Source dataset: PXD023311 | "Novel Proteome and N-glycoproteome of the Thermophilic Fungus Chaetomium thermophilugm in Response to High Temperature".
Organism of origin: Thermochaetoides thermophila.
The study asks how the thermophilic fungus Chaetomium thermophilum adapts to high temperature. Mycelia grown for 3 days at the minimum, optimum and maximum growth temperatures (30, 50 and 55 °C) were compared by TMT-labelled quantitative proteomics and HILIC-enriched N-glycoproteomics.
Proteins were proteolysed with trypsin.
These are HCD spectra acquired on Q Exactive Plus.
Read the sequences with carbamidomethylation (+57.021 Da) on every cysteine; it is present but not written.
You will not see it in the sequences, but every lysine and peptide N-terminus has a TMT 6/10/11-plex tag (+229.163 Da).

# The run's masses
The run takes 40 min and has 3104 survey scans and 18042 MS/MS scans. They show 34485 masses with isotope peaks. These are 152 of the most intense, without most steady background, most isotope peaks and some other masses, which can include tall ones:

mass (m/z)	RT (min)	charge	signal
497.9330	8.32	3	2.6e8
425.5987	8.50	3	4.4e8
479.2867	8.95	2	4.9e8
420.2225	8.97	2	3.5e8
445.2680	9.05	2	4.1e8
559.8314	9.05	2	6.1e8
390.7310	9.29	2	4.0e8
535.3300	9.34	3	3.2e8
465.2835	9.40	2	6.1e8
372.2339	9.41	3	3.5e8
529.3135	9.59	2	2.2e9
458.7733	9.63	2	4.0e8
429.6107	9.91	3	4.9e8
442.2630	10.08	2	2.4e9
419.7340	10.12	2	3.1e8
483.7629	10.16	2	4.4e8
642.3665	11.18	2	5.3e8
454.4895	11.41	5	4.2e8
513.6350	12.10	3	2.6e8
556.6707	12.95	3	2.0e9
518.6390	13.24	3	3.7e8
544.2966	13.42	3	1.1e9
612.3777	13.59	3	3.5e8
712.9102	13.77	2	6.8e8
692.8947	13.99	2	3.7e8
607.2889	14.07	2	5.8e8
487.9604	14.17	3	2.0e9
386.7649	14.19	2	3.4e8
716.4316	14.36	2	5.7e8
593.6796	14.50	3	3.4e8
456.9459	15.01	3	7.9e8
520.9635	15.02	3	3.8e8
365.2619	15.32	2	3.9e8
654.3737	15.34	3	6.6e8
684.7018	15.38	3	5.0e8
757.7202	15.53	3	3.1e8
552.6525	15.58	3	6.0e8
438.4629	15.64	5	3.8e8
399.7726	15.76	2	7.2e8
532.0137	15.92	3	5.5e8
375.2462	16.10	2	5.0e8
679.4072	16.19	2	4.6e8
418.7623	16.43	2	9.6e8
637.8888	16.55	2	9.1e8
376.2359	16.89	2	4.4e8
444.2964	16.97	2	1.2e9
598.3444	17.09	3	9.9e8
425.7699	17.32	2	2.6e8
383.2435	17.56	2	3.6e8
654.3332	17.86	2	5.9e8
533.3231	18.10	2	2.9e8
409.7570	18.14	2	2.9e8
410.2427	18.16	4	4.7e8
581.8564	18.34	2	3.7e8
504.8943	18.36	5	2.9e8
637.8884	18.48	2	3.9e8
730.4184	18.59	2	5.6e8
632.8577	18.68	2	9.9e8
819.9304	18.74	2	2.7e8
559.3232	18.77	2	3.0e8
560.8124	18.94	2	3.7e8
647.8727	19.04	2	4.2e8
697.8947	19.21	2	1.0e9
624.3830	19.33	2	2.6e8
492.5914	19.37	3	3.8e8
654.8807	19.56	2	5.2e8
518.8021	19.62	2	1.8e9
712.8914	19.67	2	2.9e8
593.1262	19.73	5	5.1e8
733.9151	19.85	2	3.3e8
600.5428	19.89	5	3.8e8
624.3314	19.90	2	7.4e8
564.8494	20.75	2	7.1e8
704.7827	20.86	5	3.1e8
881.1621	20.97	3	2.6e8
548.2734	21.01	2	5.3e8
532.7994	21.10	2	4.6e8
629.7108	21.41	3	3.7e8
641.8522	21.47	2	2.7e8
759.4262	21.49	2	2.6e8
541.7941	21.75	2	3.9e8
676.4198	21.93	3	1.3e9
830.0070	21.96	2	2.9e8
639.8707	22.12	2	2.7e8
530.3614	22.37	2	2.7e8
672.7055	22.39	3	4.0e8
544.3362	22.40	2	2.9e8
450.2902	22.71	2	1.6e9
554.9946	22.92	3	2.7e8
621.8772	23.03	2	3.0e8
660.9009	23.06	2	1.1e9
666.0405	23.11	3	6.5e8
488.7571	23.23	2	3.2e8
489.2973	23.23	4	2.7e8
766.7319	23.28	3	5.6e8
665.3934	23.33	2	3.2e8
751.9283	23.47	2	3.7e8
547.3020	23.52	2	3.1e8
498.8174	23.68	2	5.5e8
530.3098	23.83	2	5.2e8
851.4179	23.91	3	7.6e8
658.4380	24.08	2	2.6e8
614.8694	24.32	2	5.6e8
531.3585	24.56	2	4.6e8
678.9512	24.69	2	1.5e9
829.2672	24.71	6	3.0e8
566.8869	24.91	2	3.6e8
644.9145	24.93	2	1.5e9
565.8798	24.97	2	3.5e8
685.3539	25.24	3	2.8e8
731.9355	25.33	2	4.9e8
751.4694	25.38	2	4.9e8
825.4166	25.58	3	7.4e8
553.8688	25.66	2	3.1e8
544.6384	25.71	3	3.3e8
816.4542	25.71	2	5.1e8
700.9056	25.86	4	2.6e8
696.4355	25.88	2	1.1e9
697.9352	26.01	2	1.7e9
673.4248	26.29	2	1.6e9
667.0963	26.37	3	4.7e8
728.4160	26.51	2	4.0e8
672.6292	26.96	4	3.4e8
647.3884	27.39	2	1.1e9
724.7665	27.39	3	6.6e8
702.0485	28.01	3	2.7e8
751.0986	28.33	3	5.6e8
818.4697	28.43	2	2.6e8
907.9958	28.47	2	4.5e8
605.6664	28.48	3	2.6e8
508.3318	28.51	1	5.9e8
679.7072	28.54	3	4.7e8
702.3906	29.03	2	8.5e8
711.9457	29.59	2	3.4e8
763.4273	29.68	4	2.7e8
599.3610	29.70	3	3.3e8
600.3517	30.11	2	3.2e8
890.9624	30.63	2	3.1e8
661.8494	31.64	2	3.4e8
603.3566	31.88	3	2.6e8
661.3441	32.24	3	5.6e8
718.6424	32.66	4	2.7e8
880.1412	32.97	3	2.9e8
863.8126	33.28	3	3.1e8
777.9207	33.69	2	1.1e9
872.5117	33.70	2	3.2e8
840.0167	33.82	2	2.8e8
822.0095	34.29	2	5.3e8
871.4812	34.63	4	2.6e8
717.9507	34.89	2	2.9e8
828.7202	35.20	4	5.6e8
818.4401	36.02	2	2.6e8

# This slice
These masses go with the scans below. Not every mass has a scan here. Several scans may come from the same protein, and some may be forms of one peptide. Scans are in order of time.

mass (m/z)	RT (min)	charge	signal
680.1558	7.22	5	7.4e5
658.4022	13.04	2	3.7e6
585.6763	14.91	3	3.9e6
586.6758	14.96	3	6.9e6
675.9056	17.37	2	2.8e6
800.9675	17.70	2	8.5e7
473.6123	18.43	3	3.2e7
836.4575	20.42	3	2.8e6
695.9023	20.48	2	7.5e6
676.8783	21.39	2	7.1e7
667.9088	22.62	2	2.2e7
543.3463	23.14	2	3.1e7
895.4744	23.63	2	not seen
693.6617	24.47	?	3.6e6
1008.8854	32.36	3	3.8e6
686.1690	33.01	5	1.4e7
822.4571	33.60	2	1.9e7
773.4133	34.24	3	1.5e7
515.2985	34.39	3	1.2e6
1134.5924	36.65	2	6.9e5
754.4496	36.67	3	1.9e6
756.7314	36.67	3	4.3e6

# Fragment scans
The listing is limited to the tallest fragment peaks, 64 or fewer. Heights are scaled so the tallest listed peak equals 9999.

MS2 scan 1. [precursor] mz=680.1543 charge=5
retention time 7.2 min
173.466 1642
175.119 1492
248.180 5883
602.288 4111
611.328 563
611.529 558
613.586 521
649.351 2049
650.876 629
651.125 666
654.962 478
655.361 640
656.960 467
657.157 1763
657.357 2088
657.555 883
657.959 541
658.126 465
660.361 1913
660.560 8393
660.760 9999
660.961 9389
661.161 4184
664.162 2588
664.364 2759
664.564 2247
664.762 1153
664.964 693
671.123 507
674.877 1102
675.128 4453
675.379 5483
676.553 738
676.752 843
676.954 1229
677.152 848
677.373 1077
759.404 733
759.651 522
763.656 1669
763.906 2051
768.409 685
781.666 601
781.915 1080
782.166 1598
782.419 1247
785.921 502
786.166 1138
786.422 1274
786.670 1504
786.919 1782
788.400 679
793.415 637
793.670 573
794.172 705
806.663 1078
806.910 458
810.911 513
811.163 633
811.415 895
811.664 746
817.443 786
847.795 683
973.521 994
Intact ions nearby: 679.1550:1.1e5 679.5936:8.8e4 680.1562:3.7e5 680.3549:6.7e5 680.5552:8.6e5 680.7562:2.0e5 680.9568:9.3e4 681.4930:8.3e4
Peak labels: none made
Best hit: no peptide assigned

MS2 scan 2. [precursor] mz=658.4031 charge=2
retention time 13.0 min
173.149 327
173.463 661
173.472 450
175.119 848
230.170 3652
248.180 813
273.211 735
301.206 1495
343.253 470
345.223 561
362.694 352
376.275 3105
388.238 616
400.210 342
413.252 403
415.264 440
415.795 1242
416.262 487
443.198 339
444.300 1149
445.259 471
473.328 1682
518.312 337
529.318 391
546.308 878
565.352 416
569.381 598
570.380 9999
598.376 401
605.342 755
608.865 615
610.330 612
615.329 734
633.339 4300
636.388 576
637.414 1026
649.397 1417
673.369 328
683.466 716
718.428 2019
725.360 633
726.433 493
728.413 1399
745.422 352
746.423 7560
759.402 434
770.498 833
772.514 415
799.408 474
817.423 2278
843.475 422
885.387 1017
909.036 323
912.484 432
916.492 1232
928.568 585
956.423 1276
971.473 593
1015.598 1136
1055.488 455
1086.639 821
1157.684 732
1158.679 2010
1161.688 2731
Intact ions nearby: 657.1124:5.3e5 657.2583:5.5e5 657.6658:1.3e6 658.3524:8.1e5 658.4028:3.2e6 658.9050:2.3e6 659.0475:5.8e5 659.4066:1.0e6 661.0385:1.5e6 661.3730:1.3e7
Peak labels:
* 376.275 = y1
* 473.328 = y2
* 570.380 = y3
* 770.498 = y5
* 1015.598 = y8
* 301.206 = b1
* 546.308 = b4
* 746.423 = b6
* 843.475 = b7
* 728.413 = b6-H2O
* 273.211 = a1
* 518.312 = a4
* 718.428 = a6
* 649.397 = precursor-H2O²⁺
* 230.170 = intact tag
Best hit: AASSVTPPK
Certainty: about even, 50%
Alternatives: ASASVTPPK (less likely, 10%)

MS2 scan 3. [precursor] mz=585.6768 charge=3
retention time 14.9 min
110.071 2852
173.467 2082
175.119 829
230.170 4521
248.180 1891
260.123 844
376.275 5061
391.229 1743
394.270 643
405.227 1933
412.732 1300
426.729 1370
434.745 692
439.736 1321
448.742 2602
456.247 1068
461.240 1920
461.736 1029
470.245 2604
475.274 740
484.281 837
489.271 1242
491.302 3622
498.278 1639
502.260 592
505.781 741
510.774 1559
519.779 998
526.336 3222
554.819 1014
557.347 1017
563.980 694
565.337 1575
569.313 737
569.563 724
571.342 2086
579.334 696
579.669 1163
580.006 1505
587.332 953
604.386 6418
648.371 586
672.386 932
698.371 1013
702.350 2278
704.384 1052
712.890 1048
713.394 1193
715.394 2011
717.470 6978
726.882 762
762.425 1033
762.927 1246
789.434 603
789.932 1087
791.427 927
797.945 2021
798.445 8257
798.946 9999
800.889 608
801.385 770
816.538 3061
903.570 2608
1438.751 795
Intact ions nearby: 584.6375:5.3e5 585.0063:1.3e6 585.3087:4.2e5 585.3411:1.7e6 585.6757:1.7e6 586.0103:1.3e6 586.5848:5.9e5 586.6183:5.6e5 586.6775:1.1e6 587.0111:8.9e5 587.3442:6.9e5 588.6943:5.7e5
Peak labels:
* 376.275 = y1
* 526.336 = y5²⁺
* 648.371 = y7²⁺
* 712.890 = y8²⁺
* 702.350 = b4
* 704.384 = y8-NH3²⁺
* 569.313 = b3-H2O
* 579.334 = precursor-NH3³⁺
* 230.170 = intact tag
* 579.669 = precursor-NH3³⁺ 13C
* 580.006 = precursor-NH3³⁺ 13C2
* 713.394 = y8²⁺ 13C
Best hit: VEEDGKNFK via the M+2 peak
Certainty: highly likely, 85%
Alternatives: -

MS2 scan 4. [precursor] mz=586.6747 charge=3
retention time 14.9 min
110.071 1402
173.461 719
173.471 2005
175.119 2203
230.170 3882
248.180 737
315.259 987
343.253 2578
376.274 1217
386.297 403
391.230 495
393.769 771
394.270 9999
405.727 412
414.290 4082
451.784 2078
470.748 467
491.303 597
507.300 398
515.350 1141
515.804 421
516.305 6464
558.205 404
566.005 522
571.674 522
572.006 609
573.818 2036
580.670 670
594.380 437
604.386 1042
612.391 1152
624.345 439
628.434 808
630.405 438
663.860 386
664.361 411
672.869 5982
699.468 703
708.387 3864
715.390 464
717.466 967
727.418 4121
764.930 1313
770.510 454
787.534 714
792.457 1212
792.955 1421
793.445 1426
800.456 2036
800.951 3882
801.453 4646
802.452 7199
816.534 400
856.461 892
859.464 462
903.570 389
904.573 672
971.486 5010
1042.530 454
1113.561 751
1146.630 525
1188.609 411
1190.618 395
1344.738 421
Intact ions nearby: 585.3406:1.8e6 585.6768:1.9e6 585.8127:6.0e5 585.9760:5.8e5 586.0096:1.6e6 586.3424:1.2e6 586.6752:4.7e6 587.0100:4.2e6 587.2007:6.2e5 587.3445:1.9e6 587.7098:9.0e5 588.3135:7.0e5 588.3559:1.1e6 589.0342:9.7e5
Peak labels:
* 175.119 = y1
* 787.534 = y5
* 394.270 = y5²⁺
* 451.784 = y6²⁺
* 516.305 = y7²⁺
* 1146.630 = y8
* 573.818 = y8²⁺
* 624.345 = y9²⁺
* 1344.738 = y10
* 672.869 = y10²⁺
* 708.387 = y11²⁺
* 343.253 = b1
* 414.290 = b2
* 612.391 = b4
* 727.418 = b5
* 856.461 = b6
* 971.486 = b7
* 1042.530 = b8
* 1113.561 = b9
* 792.457 = b11²⁺
* 515.350 = y2-NH3
* 628.434 = y3-NH3
* 699.468 = y4-NH3
* 770.510 = y5-NH3
* 507.300 = y7-H2O²⁺
* 663.860 = y10-H2O²⁺
* 664.361 = y10-NH3²⁺
* 594.380 = b4-H2O
* 315.259 = a1
* 386.297 = a2
* 580.670 = precursor-H2O³⁺
* 558.205 = internal PTN[Deamidated]ED
* 230.170 = intact tag
* 792.955 = b11²⁺ 13C
Best hit: LAPTN[Deamidated]EDAAIKR
Certainty: almost certain, 99%
Alternatives: -

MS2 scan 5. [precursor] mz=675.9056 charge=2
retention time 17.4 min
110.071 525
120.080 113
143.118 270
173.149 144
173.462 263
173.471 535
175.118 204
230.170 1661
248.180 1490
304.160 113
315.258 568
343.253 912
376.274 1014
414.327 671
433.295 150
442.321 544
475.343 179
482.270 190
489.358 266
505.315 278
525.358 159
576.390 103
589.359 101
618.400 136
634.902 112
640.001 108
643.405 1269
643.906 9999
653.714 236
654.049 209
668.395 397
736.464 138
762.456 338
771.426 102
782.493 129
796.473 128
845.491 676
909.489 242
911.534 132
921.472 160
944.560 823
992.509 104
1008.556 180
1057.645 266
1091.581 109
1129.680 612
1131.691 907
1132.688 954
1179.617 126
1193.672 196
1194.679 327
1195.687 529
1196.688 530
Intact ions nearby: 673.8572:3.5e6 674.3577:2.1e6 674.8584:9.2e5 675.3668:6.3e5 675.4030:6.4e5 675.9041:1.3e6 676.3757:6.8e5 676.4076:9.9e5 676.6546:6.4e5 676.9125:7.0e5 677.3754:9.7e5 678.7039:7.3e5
Peak labels:
* 376.274 = y1
* 505.315 = y2
* 618.400 = y3
* 762.456 = y5
* 909.489 = y6
* 1008.556 = y7
* 343.253 = b1
* 442.321 = b2
* 589.359 = b3
* 845.491 = y6-CH4SO
* 944.560 = y7-CH4SO
* 525.358 = b3-CH4SO
* 782.493 = b6-CH4SO
* 911.534 = b7-CH4SO
* 315.258 = a1
* 414.327 = a2
* 643.906 = precursor-CH4SO²⁺
* 230.170 = intact tag
Best hit: IVM[Oxidation]SGIEK
Certainty: almost certain, 99%
Alternatives: -

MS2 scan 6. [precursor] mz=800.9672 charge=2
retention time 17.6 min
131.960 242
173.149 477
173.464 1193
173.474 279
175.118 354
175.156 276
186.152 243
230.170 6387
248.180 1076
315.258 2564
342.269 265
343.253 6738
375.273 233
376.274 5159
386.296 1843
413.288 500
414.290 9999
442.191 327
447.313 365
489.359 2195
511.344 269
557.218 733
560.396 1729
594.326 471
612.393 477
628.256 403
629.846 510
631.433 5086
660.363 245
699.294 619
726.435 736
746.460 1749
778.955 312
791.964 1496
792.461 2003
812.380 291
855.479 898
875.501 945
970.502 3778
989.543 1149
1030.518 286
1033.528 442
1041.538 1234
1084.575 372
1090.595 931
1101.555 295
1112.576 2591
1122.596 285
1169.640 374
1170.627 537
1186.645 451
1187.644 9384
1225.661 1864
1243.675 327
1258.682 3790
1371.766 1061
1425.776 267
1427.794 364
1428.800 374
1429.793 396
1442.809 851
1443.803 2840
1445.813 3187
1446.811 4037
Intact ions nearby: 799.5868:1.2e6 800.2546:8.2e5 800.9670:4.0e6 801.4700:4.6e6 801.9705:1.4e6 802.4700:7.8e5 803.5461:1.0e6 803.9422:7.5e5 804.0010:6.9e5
Relative to scan 4, this peptide measures about 157.08 Da lighter. The peaks in common include that scan's b1, b2 and b4. Shifted by that mass, divided by the ion's charge: scan 4's y8 to 989.543 (y7 here), y10 to 1187.644 (y9 here), y10²⁺ to 594.326 (y9²⁺ here), y11²⁺ to 629.846 (y10²⁺ here).
Peak labels:
* 376.274 = y1
* 489.359 = y2
* 560.396 = y3
* 631.433 = y4
* 746.460 = y5
* 875.501 = y6
* 989.543 = y7
* 1090.595 = y8
* 1187.644 = y9
* 594.326 = y9²⁺
* 1258.682 = y10
* 629.846 = y10²⁺
* 343.253 = b1
* 414.290 = b2
* 511.344 = b3
* 612.393 = b4
* 726.435 = b5
* 855.479 = b6
* 970.502 = b7
* 1041.538 = b8
* 1112.576 = b9
* 1225.661 = b10
* 1169.640 = y9-H2O
* 1170.627 = y9-NH3
* 315.258 = a1
* 386.296 = a2
* 1084.575 = a9
* 791.964 = precursor-H2O²⁺
* 792.461 = precursor-NH3²⁺
* 442.191 = internal PTNE
* 557.218 = internal PTNED
* 628.256 = internal PTNEDA
* 230.170 = intact tag
Best hit: LAPTNEDAAIK
Certainty: almost certain, 99%
Alternatives: -

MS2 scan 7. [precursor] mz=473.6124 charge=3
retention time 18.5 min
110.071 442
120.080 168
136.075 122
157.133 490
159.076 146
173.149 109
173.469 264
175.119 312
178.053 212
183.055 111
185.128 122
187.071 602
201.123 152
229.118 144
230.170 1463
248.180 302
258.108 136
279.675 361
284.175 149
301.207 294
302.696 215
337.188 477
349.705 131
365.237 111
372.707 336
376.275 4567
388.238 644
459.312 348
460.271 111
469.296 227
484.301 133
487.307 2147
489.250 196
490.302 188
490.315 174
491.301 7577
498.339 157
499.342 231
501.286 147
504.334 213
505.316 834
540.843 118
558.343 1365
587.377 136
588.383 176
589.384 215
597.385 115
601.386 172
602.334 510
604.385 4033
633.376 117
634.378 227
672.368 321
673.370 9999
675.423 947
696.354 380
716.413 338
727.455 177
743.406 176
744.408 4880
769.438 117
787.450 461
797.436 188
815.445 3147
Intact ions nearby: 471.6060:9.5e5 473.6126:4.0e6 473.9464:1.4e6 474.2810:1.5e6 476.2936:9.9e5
Peak labels:
* 376.275 = y1
* 505.316 = y2
* 604.385 = y3
* 302.696 = y3²⁺
* 675.423 = y4
* 489.250 = b3
* 602.334 = b4
* 673.370 = b5
* 744.408 = b6
* 815.445 = b7
* 487.307 = y2-H2O
* 797.436 = b7-H2O
* 716.413 = a6
* 787.450 = a7
* 157.133 = internal LA-CO
* 185.128 = internal LA
* 201.123 = internal SL
* 229.118 = internal VE
* 230.170 = intact tag
Best hit: DGSLAAAVEK
Certainty: almost certain, 99%
Alternatives: -

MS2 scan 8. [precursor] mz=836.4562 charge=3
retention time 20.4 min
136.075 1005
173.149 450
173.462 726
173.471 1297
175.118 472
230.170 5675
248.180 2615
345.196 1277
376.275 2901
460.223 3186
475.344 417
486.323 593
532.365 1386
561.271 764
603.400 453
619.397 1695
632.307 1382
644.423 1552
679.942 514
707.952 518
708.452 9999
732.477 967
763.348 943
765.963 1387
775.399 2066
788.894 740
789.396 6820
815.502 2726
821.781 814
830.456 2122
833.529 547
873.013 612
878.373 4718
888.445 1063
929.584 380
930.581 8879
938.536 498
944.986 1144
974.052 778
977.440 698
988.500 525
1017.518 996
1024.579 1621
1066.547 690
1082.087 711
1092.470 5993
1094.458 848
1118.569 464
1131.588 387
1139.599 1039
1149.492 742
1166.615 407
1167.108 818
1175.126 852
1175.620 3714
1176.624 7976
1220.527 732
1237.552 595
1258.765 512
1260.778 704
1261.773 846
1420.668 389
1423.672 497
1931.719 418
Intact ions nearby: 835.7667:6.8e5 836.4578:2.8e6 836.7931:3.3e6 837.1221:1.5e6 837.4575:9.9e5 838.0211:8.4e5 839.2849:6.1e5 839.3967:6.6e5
Peak labels:
* 376.275 = y1
* 475.344 = y2
* 532.365 = y3
* 619.397 = y4
* 732.477 = y5
* 833.529 = y6
* 930.581 = y7
* 644.423 = y8²⁺
* 679.942 = y9²⁺
* 708.452 = y10²⁺
* 765.963 = y11²⁺
* 815.502 = y12²⁺
* 873.013 = y13²⁺
* 938.536 = y14²⁺
* 974.052 = y15²⁺
* 1024.579 = y16²⁺
* 1082.087 = y17²⁺
* 345.196 = b1
* 460.223 = b2
* 561.271 = b3
* 632.307 = b4
* 763.348 = b5
* 878.373 = b6
* 977.440 = b7
* 1092.470 = b8
* 1149.492 = b9
* 1220.527 = b10
* 789.396 = b11²⁺
* 888.445 = b13²⁺
* 944.986 = b14²⁺
* 988.500 = b15²⁺
* 1066.547 = b17²⁺
* 830.456 = precursor-H2O³⁺
* 486.323 = internal GAK
* 230.170 = intact tag
Best hit: DDTAMDVDGAKPTLSGVK
Certainty: almost certain, 99%
Alternatives: -

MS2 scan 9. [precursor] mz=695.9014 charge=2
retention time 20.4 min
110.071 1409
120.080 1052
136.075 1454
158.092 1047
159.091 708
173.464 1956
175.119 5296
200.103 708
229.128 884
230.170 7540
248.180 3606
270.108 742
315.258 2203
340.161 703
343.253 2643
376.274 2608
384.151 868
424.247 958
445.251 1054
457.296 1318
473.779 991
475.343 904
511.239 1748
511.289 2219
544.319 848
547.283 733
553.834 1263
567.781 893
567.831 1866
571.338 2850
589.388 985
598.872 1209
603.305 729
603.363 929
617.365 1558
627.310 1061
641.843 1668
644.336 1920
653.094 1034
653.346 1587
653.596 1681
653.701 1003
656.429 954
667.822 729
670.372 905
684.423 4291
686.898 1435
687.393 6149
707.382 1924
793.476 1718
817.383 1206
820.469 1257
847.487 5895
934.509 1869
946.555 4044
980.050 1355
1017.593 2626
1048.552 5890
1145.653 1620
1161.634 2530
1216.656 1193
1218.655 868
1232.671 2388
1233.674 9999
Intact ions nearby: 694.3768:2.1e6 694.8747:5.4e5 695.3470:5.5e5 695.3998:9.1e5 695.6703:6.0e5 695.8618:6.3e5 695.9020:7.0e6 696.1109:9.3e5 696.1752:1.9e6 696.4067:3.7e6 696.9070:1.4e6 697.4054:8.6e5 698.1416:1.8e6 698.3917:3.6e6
Peak labels:
* 175.119 = y1
* 445.251 = y4
* 544.319 = y5
* 707.382 = y6
* 820.469 = y7
* 934.509 = y8
* 1048.552 = y9
* 343.253 = b1
* 457.296 = b2
* 571.338 = b3
* 684.423 = b4
* 847.487 = b5
* 946.555 = b6
* 1017.593 = b7
* 1145.653 = b8
* 158.092 = y1-NH3
* 229.128 = y2-NH3
* 315.258 = a1
* 656.429 = a4
* 686.898 = precursor-H2O²⁺
* 687.393 = precursor-NH3²⁺
* 200.103 = internal AQ
* 136.075 = immonium Y
* 230.170 = intact tag
Best hit: LNNLYVAQAR
Certainty: almost certain, 99%
Alternatives: -

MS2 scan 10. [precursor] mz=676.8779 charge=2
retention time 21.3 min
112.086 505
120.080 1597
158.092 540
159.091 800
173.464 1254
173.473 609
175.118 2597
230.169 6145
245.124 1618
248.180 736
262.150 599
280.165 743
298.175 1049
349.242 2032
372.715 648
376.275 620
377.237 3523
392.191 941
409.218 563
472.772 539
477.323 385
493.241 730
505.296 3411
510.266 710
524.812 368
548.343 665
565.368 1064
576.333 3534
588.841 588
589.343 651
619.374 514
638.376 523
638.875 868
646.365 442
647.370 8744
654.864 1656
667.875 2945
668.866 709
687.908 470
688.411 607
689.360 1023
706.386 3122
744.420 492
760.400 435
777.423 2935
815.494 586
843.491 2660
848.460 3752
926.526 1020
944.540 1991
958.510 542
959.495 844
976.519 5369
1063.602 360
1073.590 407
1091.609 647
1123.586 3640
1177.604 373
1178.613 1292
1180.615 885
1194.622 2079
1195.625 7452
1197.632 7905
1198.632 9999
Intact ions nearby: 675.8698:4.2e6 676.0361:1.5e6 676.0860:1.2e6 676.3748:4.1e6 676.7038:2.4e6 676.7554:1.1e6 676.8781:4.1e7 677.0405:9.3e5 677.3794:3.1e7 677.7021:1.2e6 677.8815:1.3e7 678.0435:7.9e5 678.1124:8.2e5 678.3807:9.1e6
Peak labels:
* 175.118 = y1
* 262.150 = y2
* 409.218 = y3
* 510.266 = y4
* 706.386 = y6
* 777.423 = y7
* 848.460 = y8
* 976.519 = y9
* 377.237 = b1
* 505.296 = b2
* 576.333 = b3
* 647.370 = b4
* 744.420 = b5
* 843.491 = b6
* 944.540 = b7
* 1091.609 = b8
* 158.092 = y1-NH3
* 245.124 = y2-NH3
* 392.191 = y3-NH3
* 493.241 = y4-NH3
* 689.360 = y6-NH3
* 760.400 = y7-NH3
* 958.510 = y9-H2O
* 959.495 = y9-NH3
* 926.526 = b7-H2O
* 1073.590 = b8-H2O
* 349.242 = a1
* 548.343 = a3
* 619.374 = a4
* 815.494 = a6
* 667.875 = precursor-H2O²⁺
* 280.165 = internal PVT-H2O
* 298.175 = internal PVT
* 112.086 = immonium R-NH3
* 120.080 = immonium F
* 230.169 = intact tag
Best hit: FQAAPVTFSR
Certainty: almost certain, 99%
Alternatives: -

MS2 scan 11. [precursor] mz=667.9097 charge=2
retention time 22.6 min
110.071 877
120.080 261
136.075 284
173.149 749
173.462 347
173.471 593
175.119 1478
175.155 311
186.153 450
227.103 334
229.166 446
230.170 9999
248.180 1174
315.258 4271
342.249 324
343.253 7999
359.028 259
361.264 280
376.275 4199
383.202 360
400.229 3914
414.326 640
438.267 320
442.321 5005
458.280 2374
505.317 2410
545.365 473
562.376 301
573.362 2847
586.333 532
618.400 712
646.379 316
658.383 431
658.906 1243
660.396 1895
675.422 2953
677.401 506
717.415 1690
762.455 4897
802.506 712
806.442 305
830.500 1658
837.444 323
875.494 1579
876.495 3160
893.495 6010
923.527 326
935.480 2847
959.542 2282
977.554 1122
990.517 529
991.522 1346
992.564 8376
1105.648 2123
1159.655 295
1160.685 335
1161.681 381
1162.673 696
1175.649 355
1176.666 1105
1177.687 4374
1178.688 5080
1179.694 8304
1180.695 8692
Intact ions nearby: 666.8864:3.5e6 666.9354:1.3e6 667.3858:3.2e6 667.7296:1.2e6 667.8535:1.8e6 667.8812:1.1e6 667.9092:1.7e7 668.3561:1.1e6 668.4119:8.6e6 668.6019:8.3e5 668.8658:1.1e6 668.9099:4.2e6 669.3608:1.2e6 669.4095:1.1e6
Against scan 5, this peptide measures about 15.99 Da lighter. The peaks in common include that scan's b1, b2, y1, y2, y3 and y5. Moved by the same mass: scan 5's b3 to 573.362, y6 to 893.495, y7 to 992.564.
Peak labels:
* 376.275 = y1
* 505.317 = y2
* 618.400 = y3
* 675.422 = y4
* 762.455 = y5
* 893.495 = y6
* 992.564 = y7
* 343.253 = b1
* 442.321 = b2
* 573.362 = b3
* 660.396 = b4
* 717.415 = b5
* 830.500 = b6
* 959.542 = b7
* 315.258 = a1
* 414.326 = a2
* 545.365 = a3
* 802.506 = a6
* 658.906 = precursor-H2O²⁺
* 230.170 = intact tag
Best hit: IVMSGIEK
Certainty: almost certain, 99%
Alternatives: -

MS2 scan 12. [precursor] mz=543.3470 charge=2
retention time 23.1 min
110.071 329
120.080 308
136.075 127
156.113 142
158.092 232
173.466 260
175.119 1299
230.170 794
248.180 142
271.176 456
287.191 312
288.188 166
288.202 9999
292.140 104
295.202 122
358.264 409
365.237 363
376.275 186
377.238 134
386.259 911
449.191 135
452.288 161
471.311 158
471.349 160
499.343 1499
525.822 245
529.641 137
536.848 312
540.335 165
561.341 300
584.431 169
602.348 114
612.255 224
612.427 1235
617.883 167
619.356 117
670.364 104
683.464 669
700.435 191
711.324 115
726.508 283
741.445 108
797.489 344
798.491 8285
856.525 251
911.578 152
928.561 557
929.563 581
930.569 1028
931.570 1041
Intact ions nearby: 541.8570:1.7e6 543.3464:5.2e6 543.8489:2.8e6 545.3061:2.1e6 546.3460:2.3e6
Peak labels:
* 175.119 = y1
* 288.202 = y2
* 700.435 = y6
* 287.191 = b1
* 386.259 = b2
* 499.343 = b3
* 612.427 = b4
* 683.464 = b5
* 798.491 = b6
* 911.578 = b7
* 158.092 = y1-NH3
* 271.176 = y2-NH3
* 358.264 = a2
* 471.349 = a3
* 584.431 = a4
* 230.170 = intact tag
Best hit: GVLIADIR
Certainty: almost certain, 99%
Alternatives: -

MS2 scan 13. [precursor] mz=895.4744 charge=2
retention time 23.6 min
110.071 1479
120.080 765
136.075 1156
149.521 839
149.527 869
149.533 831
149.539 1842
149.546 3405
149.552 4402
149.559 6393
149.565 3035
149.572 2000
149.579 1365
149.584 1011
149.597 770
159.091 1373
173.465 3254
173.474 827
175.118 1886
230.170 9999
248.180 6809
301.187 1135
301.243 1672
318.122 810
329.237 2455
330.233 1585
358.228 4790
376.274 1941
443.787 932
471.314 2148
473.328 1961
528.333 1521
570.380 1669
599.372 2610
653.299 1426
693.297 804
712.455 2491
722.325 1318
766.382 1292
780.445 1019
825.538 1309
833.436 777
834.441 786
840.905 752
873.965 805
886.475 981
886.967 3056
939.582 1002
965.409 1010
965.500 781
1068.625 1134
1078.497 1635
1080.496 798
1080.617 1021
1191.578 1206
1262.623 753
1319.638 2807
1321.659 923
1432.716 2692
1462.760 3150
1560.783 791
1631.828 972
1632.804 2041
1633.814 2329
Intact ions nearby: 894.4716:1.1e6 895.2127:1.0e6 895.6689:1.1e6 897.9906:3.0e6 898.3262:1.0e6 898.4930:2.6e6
Peak labels:
* 175.118 = y1
* 722.325 = y6
* 965.409 = y8
* 1078.497 = y9
* 1191.578 = y10
* 1262.623 = y11
* 1319.638 = y12
* 1432.716 = y13
* 358.228 = b1
* 471.314 = b2
* 528.333 = b3
* 599.372 = b4
* 712.455 = b5
* 825.538 = b6
* 939.582 = b7
* 1068.625 = b8
* 318.122 = y2-NH3
* 330.233 = a1
* 886.475 = precursor-H2O²⁺
* 886.967 = precursor-NH3²⁺
* 230.170 = intact tag
Best hit: QLGALLNETQASCR
Certainty: almost certain, 99%
Alternatives: -

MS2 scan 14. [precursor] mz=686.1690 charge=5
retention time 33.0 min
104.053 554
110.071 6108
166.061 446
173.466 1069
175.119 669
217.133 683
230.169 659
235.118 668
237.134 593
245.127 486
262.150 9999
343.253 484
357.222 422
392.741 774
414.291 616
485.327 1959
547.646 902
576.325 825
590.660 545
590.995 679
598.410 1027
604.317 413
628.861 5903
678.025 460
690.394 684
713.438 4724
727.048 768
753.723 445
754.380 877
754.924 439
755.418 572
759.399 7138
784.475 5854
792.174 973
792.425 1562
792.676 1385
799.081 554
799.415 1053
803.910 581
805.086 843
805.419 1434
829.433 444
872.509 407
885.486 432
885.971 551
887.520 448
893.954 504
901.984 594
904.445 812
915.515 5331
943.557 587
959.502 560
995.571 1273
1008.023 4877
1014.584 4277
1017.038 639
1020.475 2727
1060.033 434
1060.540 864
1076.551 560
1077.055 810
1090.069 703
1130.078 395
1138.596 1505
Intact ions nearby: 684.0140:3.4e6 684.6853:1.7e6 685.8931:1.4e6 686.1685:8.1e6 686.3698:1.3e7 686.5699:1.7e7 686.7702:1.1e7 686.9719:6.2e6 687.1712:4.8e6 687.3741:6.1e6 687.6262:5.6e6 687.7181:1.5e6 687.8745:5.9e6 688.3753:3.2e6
Peak labels:
* 175.119 = y1
* 262.150 = y2
* 628.861 = y9²⁺
* 547.646 = y12³⁺
* 885.486 = y13²⁺
* 590.660 = y13³⁺
* 678.025 = y15³⁺
* 1090.069 = y16²⁺
* 727.048 = y16³⁺
* 1138.596 = y17²⁺
* 759.399 = y17³⁺
* 805.086 = y18³⁺
* 343.253 = b1
* 414.291 = b2
* 485.327 = b3
* 598.410 = b4
* 713.438 = b5
* 784.475 = b6
* 915.515 = b7
* 1014.584 = b8
* 576.325 = b9²⁺
* 829.433 = b13²⁺
* 893.954 = b14²⁺
* 245.127 = y2-NH3
* 755.418 = y11-H2O²⁺
* 1008.023 = y15-NH3²⁺
* 1130.078 = y17-NH3²⁺
* 1077.055 = b17-H2O²⁺
* 887.520 = a7
* 235.118 = internal HP
* 237.134 = internal VH
* 104.053 = immonium M
* 110.071 = immonium H
* 230.169 = intact tag
* 590.995 = y13³⁺ 13C
* 805.419 = y18³⁺ 13C
Best hit: LAAIDAMVHPFFDELRDPNTKLPDSR
Certainty: almost certain, 99%
Alternatives: -

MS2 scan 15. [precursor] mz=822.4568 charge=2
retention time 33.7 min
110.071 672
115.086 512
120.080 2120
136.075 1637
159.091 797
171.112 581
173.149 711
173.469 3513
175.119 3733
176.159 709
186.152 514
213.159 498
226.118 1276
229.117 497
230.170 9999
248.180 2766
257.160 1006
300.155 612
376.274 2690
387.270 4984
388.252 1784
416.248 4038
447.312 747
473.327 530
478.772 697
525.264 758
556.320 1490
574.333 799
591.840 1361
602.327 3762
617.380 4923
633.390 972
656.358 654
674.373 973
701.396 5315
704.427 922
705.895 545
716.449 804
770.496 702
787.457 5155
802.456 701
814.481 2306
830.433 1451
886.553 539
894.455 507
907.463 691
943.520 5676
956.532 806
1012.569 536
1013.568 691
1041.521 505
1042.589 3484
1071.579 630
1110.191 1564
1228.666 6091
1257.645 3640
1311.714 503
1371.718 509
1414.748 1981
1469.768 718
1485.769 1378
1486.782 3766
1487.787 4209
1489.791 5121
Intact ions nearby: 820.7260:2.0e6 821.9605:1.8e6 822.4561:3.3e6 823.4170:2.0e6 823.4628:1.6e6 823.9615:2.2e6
Peak labels:
* 175.119 = y1
* 387.270 = y3
* 830.433 = y7
* 1042.589 = y9
* 1228.666 = y10
* 416.248 = b1
* 602.327 = b2
* 701.396 = b3
* 814.481 = b4
* 943.520 = b5
* 1071.579 = b6
* 1257.645 = b8
* 257.160 = y2-NH3
* 388.252 = a1
* 574.333 = a2
* 300.155 = internal ADI
* 159.091 = immonium W
* 230.170 = intact tag
Best hit: WWVLEQADIVR
Certainty: almost certain, 99%
Alternatives: -

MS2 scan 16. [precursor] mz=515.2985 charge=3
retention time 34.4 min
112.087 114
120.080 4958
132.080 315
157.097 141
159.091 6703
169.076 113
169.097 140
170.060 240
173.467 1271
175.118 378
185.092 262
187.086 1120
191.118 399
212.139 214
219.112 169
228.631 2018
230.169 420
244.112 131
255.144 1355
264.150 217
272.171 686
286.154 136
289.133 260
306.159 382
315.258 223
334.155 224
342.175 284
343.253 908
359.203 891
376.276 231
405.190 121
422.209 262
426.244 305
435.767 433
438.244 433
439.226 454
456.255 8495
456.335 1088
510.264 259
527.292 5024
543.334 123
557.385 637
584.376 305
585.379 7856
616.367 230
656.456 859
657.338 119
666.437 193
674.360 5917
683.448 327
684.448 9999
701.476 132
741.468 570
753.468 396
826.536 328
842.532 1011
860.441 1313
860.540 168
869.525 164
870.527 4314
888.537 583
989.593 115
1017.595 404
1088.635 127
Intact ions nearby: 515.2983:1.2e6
Peak labels:
* 175.118 = y1
* 272.171 = y2
* 359.203 = y3
* 456.255 = y4
* 228.631 = y4²⁺
* 527.292 = y5
* 264.150 = y5²⁺
* 674.360 = y6
* 860.441 = y7
* 343.253 = b1
* 456.335 = b2
* 585.379 = b3
* 684.448 = b4
* 870.527 = b5
* 1017.595 = b6
* 1088.635 = b7
* 255.144 = y2-NH3
* 342.175 = y3-NH3
* 438.244 = y4-H2O
* 439.226 = y4-NH3
* 510.264 = y5-NH3
* 657.338 = y6-NH3
* 422.209 = y7-NH3²⁺
* 666.437 = b4-H2O
* 315.258 = a1
* 557.385 = a3
* 656.456 = a4
* 842.532 = a5
* 989.593 = a6
* 157.097 = internal PS-CO
* 169.097 = internal AP
* 185.092 = internal PS
* 191.118 = internal FA-CO
* 219.112 = internal FA
* 286.154 = internal VW
* 306.159 = internal WF-CO
* 334.155 = internal WF
* 405.190 = internal WFA
* 112.087 = immonium R-NH3
* 120.080 = immonium F
* 159.091 = immonium W
* 230.169 = intact tag
Best hit: LLEVWFAPSPR
Certainty: almost certain, 99%
Alternatives: -

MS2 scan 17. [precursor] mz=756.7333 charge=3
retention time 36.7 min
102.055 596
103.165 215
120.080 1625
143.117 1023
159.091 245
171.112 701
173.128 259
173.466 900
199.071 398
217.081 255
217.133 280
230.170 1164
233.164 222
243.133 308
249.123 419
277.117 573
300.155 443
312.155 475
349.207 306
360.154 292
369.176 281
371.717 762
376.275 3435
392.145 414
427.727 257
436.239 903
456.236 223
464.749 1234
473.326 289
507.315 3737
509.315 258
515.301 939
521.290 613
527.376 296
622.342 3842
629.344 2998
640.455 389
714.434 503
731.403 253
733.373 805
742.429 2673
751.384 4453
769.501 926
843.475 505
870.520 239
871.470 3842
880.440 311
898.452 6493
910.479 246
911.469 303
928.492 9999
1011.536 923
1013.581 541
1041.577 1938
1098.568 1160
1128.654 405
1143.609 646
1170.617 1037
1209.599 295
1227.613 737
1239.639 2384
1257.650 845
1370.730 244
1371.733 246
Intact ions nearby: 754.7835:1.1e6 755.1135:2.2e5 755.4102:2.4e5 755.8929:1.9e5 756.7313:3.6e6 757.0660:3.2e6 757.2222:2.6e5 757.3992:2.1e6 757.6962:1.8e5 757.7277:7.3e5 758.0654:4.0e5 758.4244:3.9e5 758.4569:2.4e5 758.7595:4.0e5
Peak labels:
* 376.275 = y1
* 507.315 = y2
* 622.342 = y3
* 751.384 = y4
* 898.452 = y5
* 1011.536 = y6
* 1098.568 = y7
* 1227.613 = y8
* 515.301 = b3
* 629.344 = b4
* 742.429 = b5
* 871.470 = b6
* 928.492 = b7
* 1041.577 = b8
* 1170.617 = b9
* 1257.650 = b10
* 1370.730 = b11
* 733.373 = y4-H2O
* 880.440 = y5-H2O
* 1209.599 = y8-H2O
* 910.479 = b7-H2O
* 911.469 = b7-NH3
* 1239.639 = b10-H2O
* 714.434 = a5
* 843.475 = a6
* 1013.581 = a8
* 143.117 = internal GI-CO
* 171.112 = internal GI
* 199.071 = internal ES-H2O
* 217.081 = internal ES
* 243.133 = internal LE
* 249.123 = internal FE-CO
* 277.117 = internal FE
* 300.155 = internal LEG
* 392.145 = internal FED
* 102.055 = immonium E
* 120.080 = immonium F
* 230.170 = intact tag
* 1371.733 = b11 13C
Best hit: GLDNLEGIESLFEDMK
Certainty: almost certain, 99%
Alternatives: -

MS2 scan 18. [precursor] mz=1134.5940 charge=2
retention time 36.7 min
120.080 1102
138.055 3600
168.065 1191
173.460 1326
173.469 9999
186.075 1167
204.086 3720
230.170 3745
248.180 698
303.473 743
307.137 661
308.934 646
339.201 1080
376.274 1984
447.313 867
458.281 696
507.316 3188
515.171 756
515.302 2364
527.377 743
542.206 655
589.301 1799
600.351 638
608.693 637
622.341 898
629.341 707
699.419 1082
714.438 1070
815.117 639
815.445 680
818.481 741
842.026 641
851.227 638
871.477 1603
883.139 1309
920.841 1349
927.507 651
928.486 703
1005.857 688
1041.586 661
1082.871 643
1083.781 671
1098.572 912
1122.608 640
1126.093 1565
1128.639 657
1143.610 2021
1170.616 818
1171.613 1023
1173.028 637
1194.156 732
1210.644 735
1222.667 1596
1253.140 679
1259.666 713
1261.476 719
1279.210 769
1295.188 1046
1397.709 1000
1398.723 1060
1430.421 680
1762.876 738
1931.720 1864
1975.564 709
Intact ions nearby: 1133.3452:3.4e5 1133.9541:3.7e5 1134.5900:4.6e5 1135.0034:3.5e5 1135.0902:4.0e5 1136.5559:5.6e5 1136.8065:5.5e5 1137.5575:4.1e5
Same neutral mass as scan 17, in a different charge state and at about the same time. Recurring here: scan 17's b6, b7, b8, b9, y1, y2, y3 and y7.
Peak labels:
* 376.274 = y1
* 507.316 = y2
* 622.341 = y3
* 1098.572 = y7
* 1397.709 = y10
* 515.302 = b3
* 629.341 = b4
* 871.477 = b6
* 928.486 = b7
* 1041.586 = b8
* 1170.616 = b9
* 1126.093 = precursor-NH3²⁺
* 120.080 = immonium F
* 230.170 = intact tag
* 1171.613 = b9 13C
* 1398.723 = y10 13C
Best hit: GLDNLEGIESLFEDMK
Certainty: almost certain, 99%
Alternatives: -

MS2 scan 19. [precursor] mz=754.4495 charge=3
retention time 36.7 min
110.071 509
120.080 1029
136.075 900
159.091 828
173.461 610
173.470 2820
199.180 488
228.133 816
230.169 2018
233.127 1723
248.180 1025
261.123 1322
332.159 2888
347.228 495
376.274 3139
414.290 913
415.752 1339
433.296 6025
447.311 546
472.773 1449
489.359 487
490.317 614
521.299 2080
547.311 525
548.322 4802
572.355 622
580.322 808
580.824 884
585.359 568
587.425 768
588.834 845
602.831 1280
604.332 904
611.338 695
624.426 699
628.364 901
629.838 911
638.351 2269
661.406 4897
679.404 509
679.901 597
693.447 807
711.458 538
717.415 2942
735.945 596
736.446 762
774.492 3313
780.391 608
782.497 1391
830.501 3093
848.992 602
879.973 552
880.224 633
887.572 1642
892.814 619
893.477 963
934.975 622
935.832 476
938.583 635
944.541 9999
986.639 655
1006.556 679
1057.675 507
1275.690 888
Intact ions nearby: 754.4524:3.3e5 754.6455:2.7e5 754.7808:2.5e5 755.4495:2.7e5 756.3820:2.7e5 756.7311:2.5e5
Peak labels:
* 376.274 = y1
* 433.296 = y2
* 548.322 = y3
* 661.406 = y4
* 774.492 = y5
* 887.572 = y6
* 986.639 = y7
* 1057.675 = y8
* 547.311 = b3
* 604.332 = b4
* 717.415 = b5
* 830.501 = b6
* 944.541 = b7
* 1275.690 = b10
* 228.133 = internal LN
* 233.127 = internal PY-CO
* 261.123 = internal PY
* 332.159 = internal PYA
* 136.075 = immonium Y
* 230.169 = intact tag
Best hit: SMVGLLNPYAVLLLN[Deamidated]GK
Certainty: almost certain, 99%
Alternatives: -

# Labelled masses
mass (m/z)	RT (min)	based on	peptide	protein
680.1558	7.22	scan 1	not assigned	-
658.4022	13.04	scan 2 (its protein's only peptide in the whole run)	AASSVTPPK (uncertain)	DNA mismatch repair protein (G0SGP4), if the peptide is right (rests on one peptide)
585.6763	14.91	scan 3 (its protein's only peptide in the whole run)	VEEDGKNFK via the M+2 peak	JmjC domain-containing protein (G0S937) (rests on one peptide)
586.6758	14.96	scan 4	LAPTN[Deamidated]EDAAIKR	Glycogen synthase kinase 3-like protein (G0SE04)
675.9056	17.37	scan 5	IVM[Oxidation]SGIEK	Putative lipid-binding protein (G0SC68)
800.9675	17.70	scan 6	LAPTNEDAAIK	Glycogen synthase kinase 3-like protein (G0SE04)
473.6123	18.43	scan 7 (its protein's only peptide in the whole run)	DGSLAAAVEK	Phosphatidylglycerophosphatase-like protein (G0SG55) (rests on one peptide)
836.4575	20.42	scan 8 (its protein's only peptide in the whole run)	DDTAMDVDGAKPTLSGVK	DUF2423 domain-containing protein (G0SHK0) (rests on one peptide)
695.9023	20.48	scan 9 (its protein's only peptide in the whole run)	LNNLYVAQAR	JmjC domain-containing protein (G0S937) (rests on one peptide)
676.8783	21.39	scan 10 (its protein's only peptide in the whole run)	FQAAPVTFSR	Arginine biosynthesis bifunctional protein ArgJ, mitochondrial (G0SGJ3) (rests on one peptide)
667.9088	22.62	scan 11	IVMSGIEK	Putative lipid-binding protein (G0SC68)
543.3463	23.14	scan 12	GVLIADIR	Putative lipid-binding protein (G0SC68)
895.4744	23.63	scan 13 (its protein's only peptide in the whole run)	QLGALLNETQASCR	Galactokinase (G0S4K4) (rests on one peptide)
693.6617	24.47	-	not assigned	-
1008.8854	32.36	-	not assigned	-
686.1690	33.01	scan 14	LAAIDAMVHPFFDELRDPNTKLPDSR	Glycogen synthase kinase 3-like protein (G0SE04)
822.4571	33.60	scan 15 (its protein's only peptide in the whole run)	WWVLEQADIVR	NAD-dependent epimerase/dehydratase domain-containing protein (G0SA86) (rests on one peptide)
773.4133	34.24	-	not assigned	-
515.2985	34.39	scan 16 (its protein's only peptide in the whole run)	LLEVWFAPSPR	adenosylmethionine decarboxylase (G0SH87) (rests on one peptide)
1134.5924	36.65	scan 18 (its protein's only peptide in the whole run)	GLDNLEGIESLFEDMK	Enoyl reductase (ER) domain-containing protein (G0S3V8) (rests on one peptide)
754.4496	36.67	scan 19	SMVGLLNPYAVLLLN[Deamidated]GK	Putative lipid-binding protein (G0SC68)
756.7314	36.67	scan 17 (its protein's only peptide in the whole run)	GLDNLEGIESLFEDMK	Enoyl reductase (ER) domain-containing protein (G0S3V8) (rests on one peptide)

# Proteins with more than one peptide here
- Scans 3 and 9: 2 peptides of JmjC domain-containing protein (CTHT_0044410, G0S937, Chaetomium thermophilum). These scans cover residues 220-229 and 393-401 of its 406 residues.
- Scans 4, 6 and 14: 3 peptides of Glycogen synthase kinase 3-like protein (CTHT_0061960, G0SE04, Chaetomium thermophilum). These scans cover residues 54-65 and 307-332 of its 394 residues.
- Scans 5, 11, 12 and 19: 3 peptides of Putative lipid-binding protein (CTHT_0056130, G0SC68, Chaetomium thermophilum). These scans cover residues 552-559, 600-616 and 749-756 of its 1993 residues.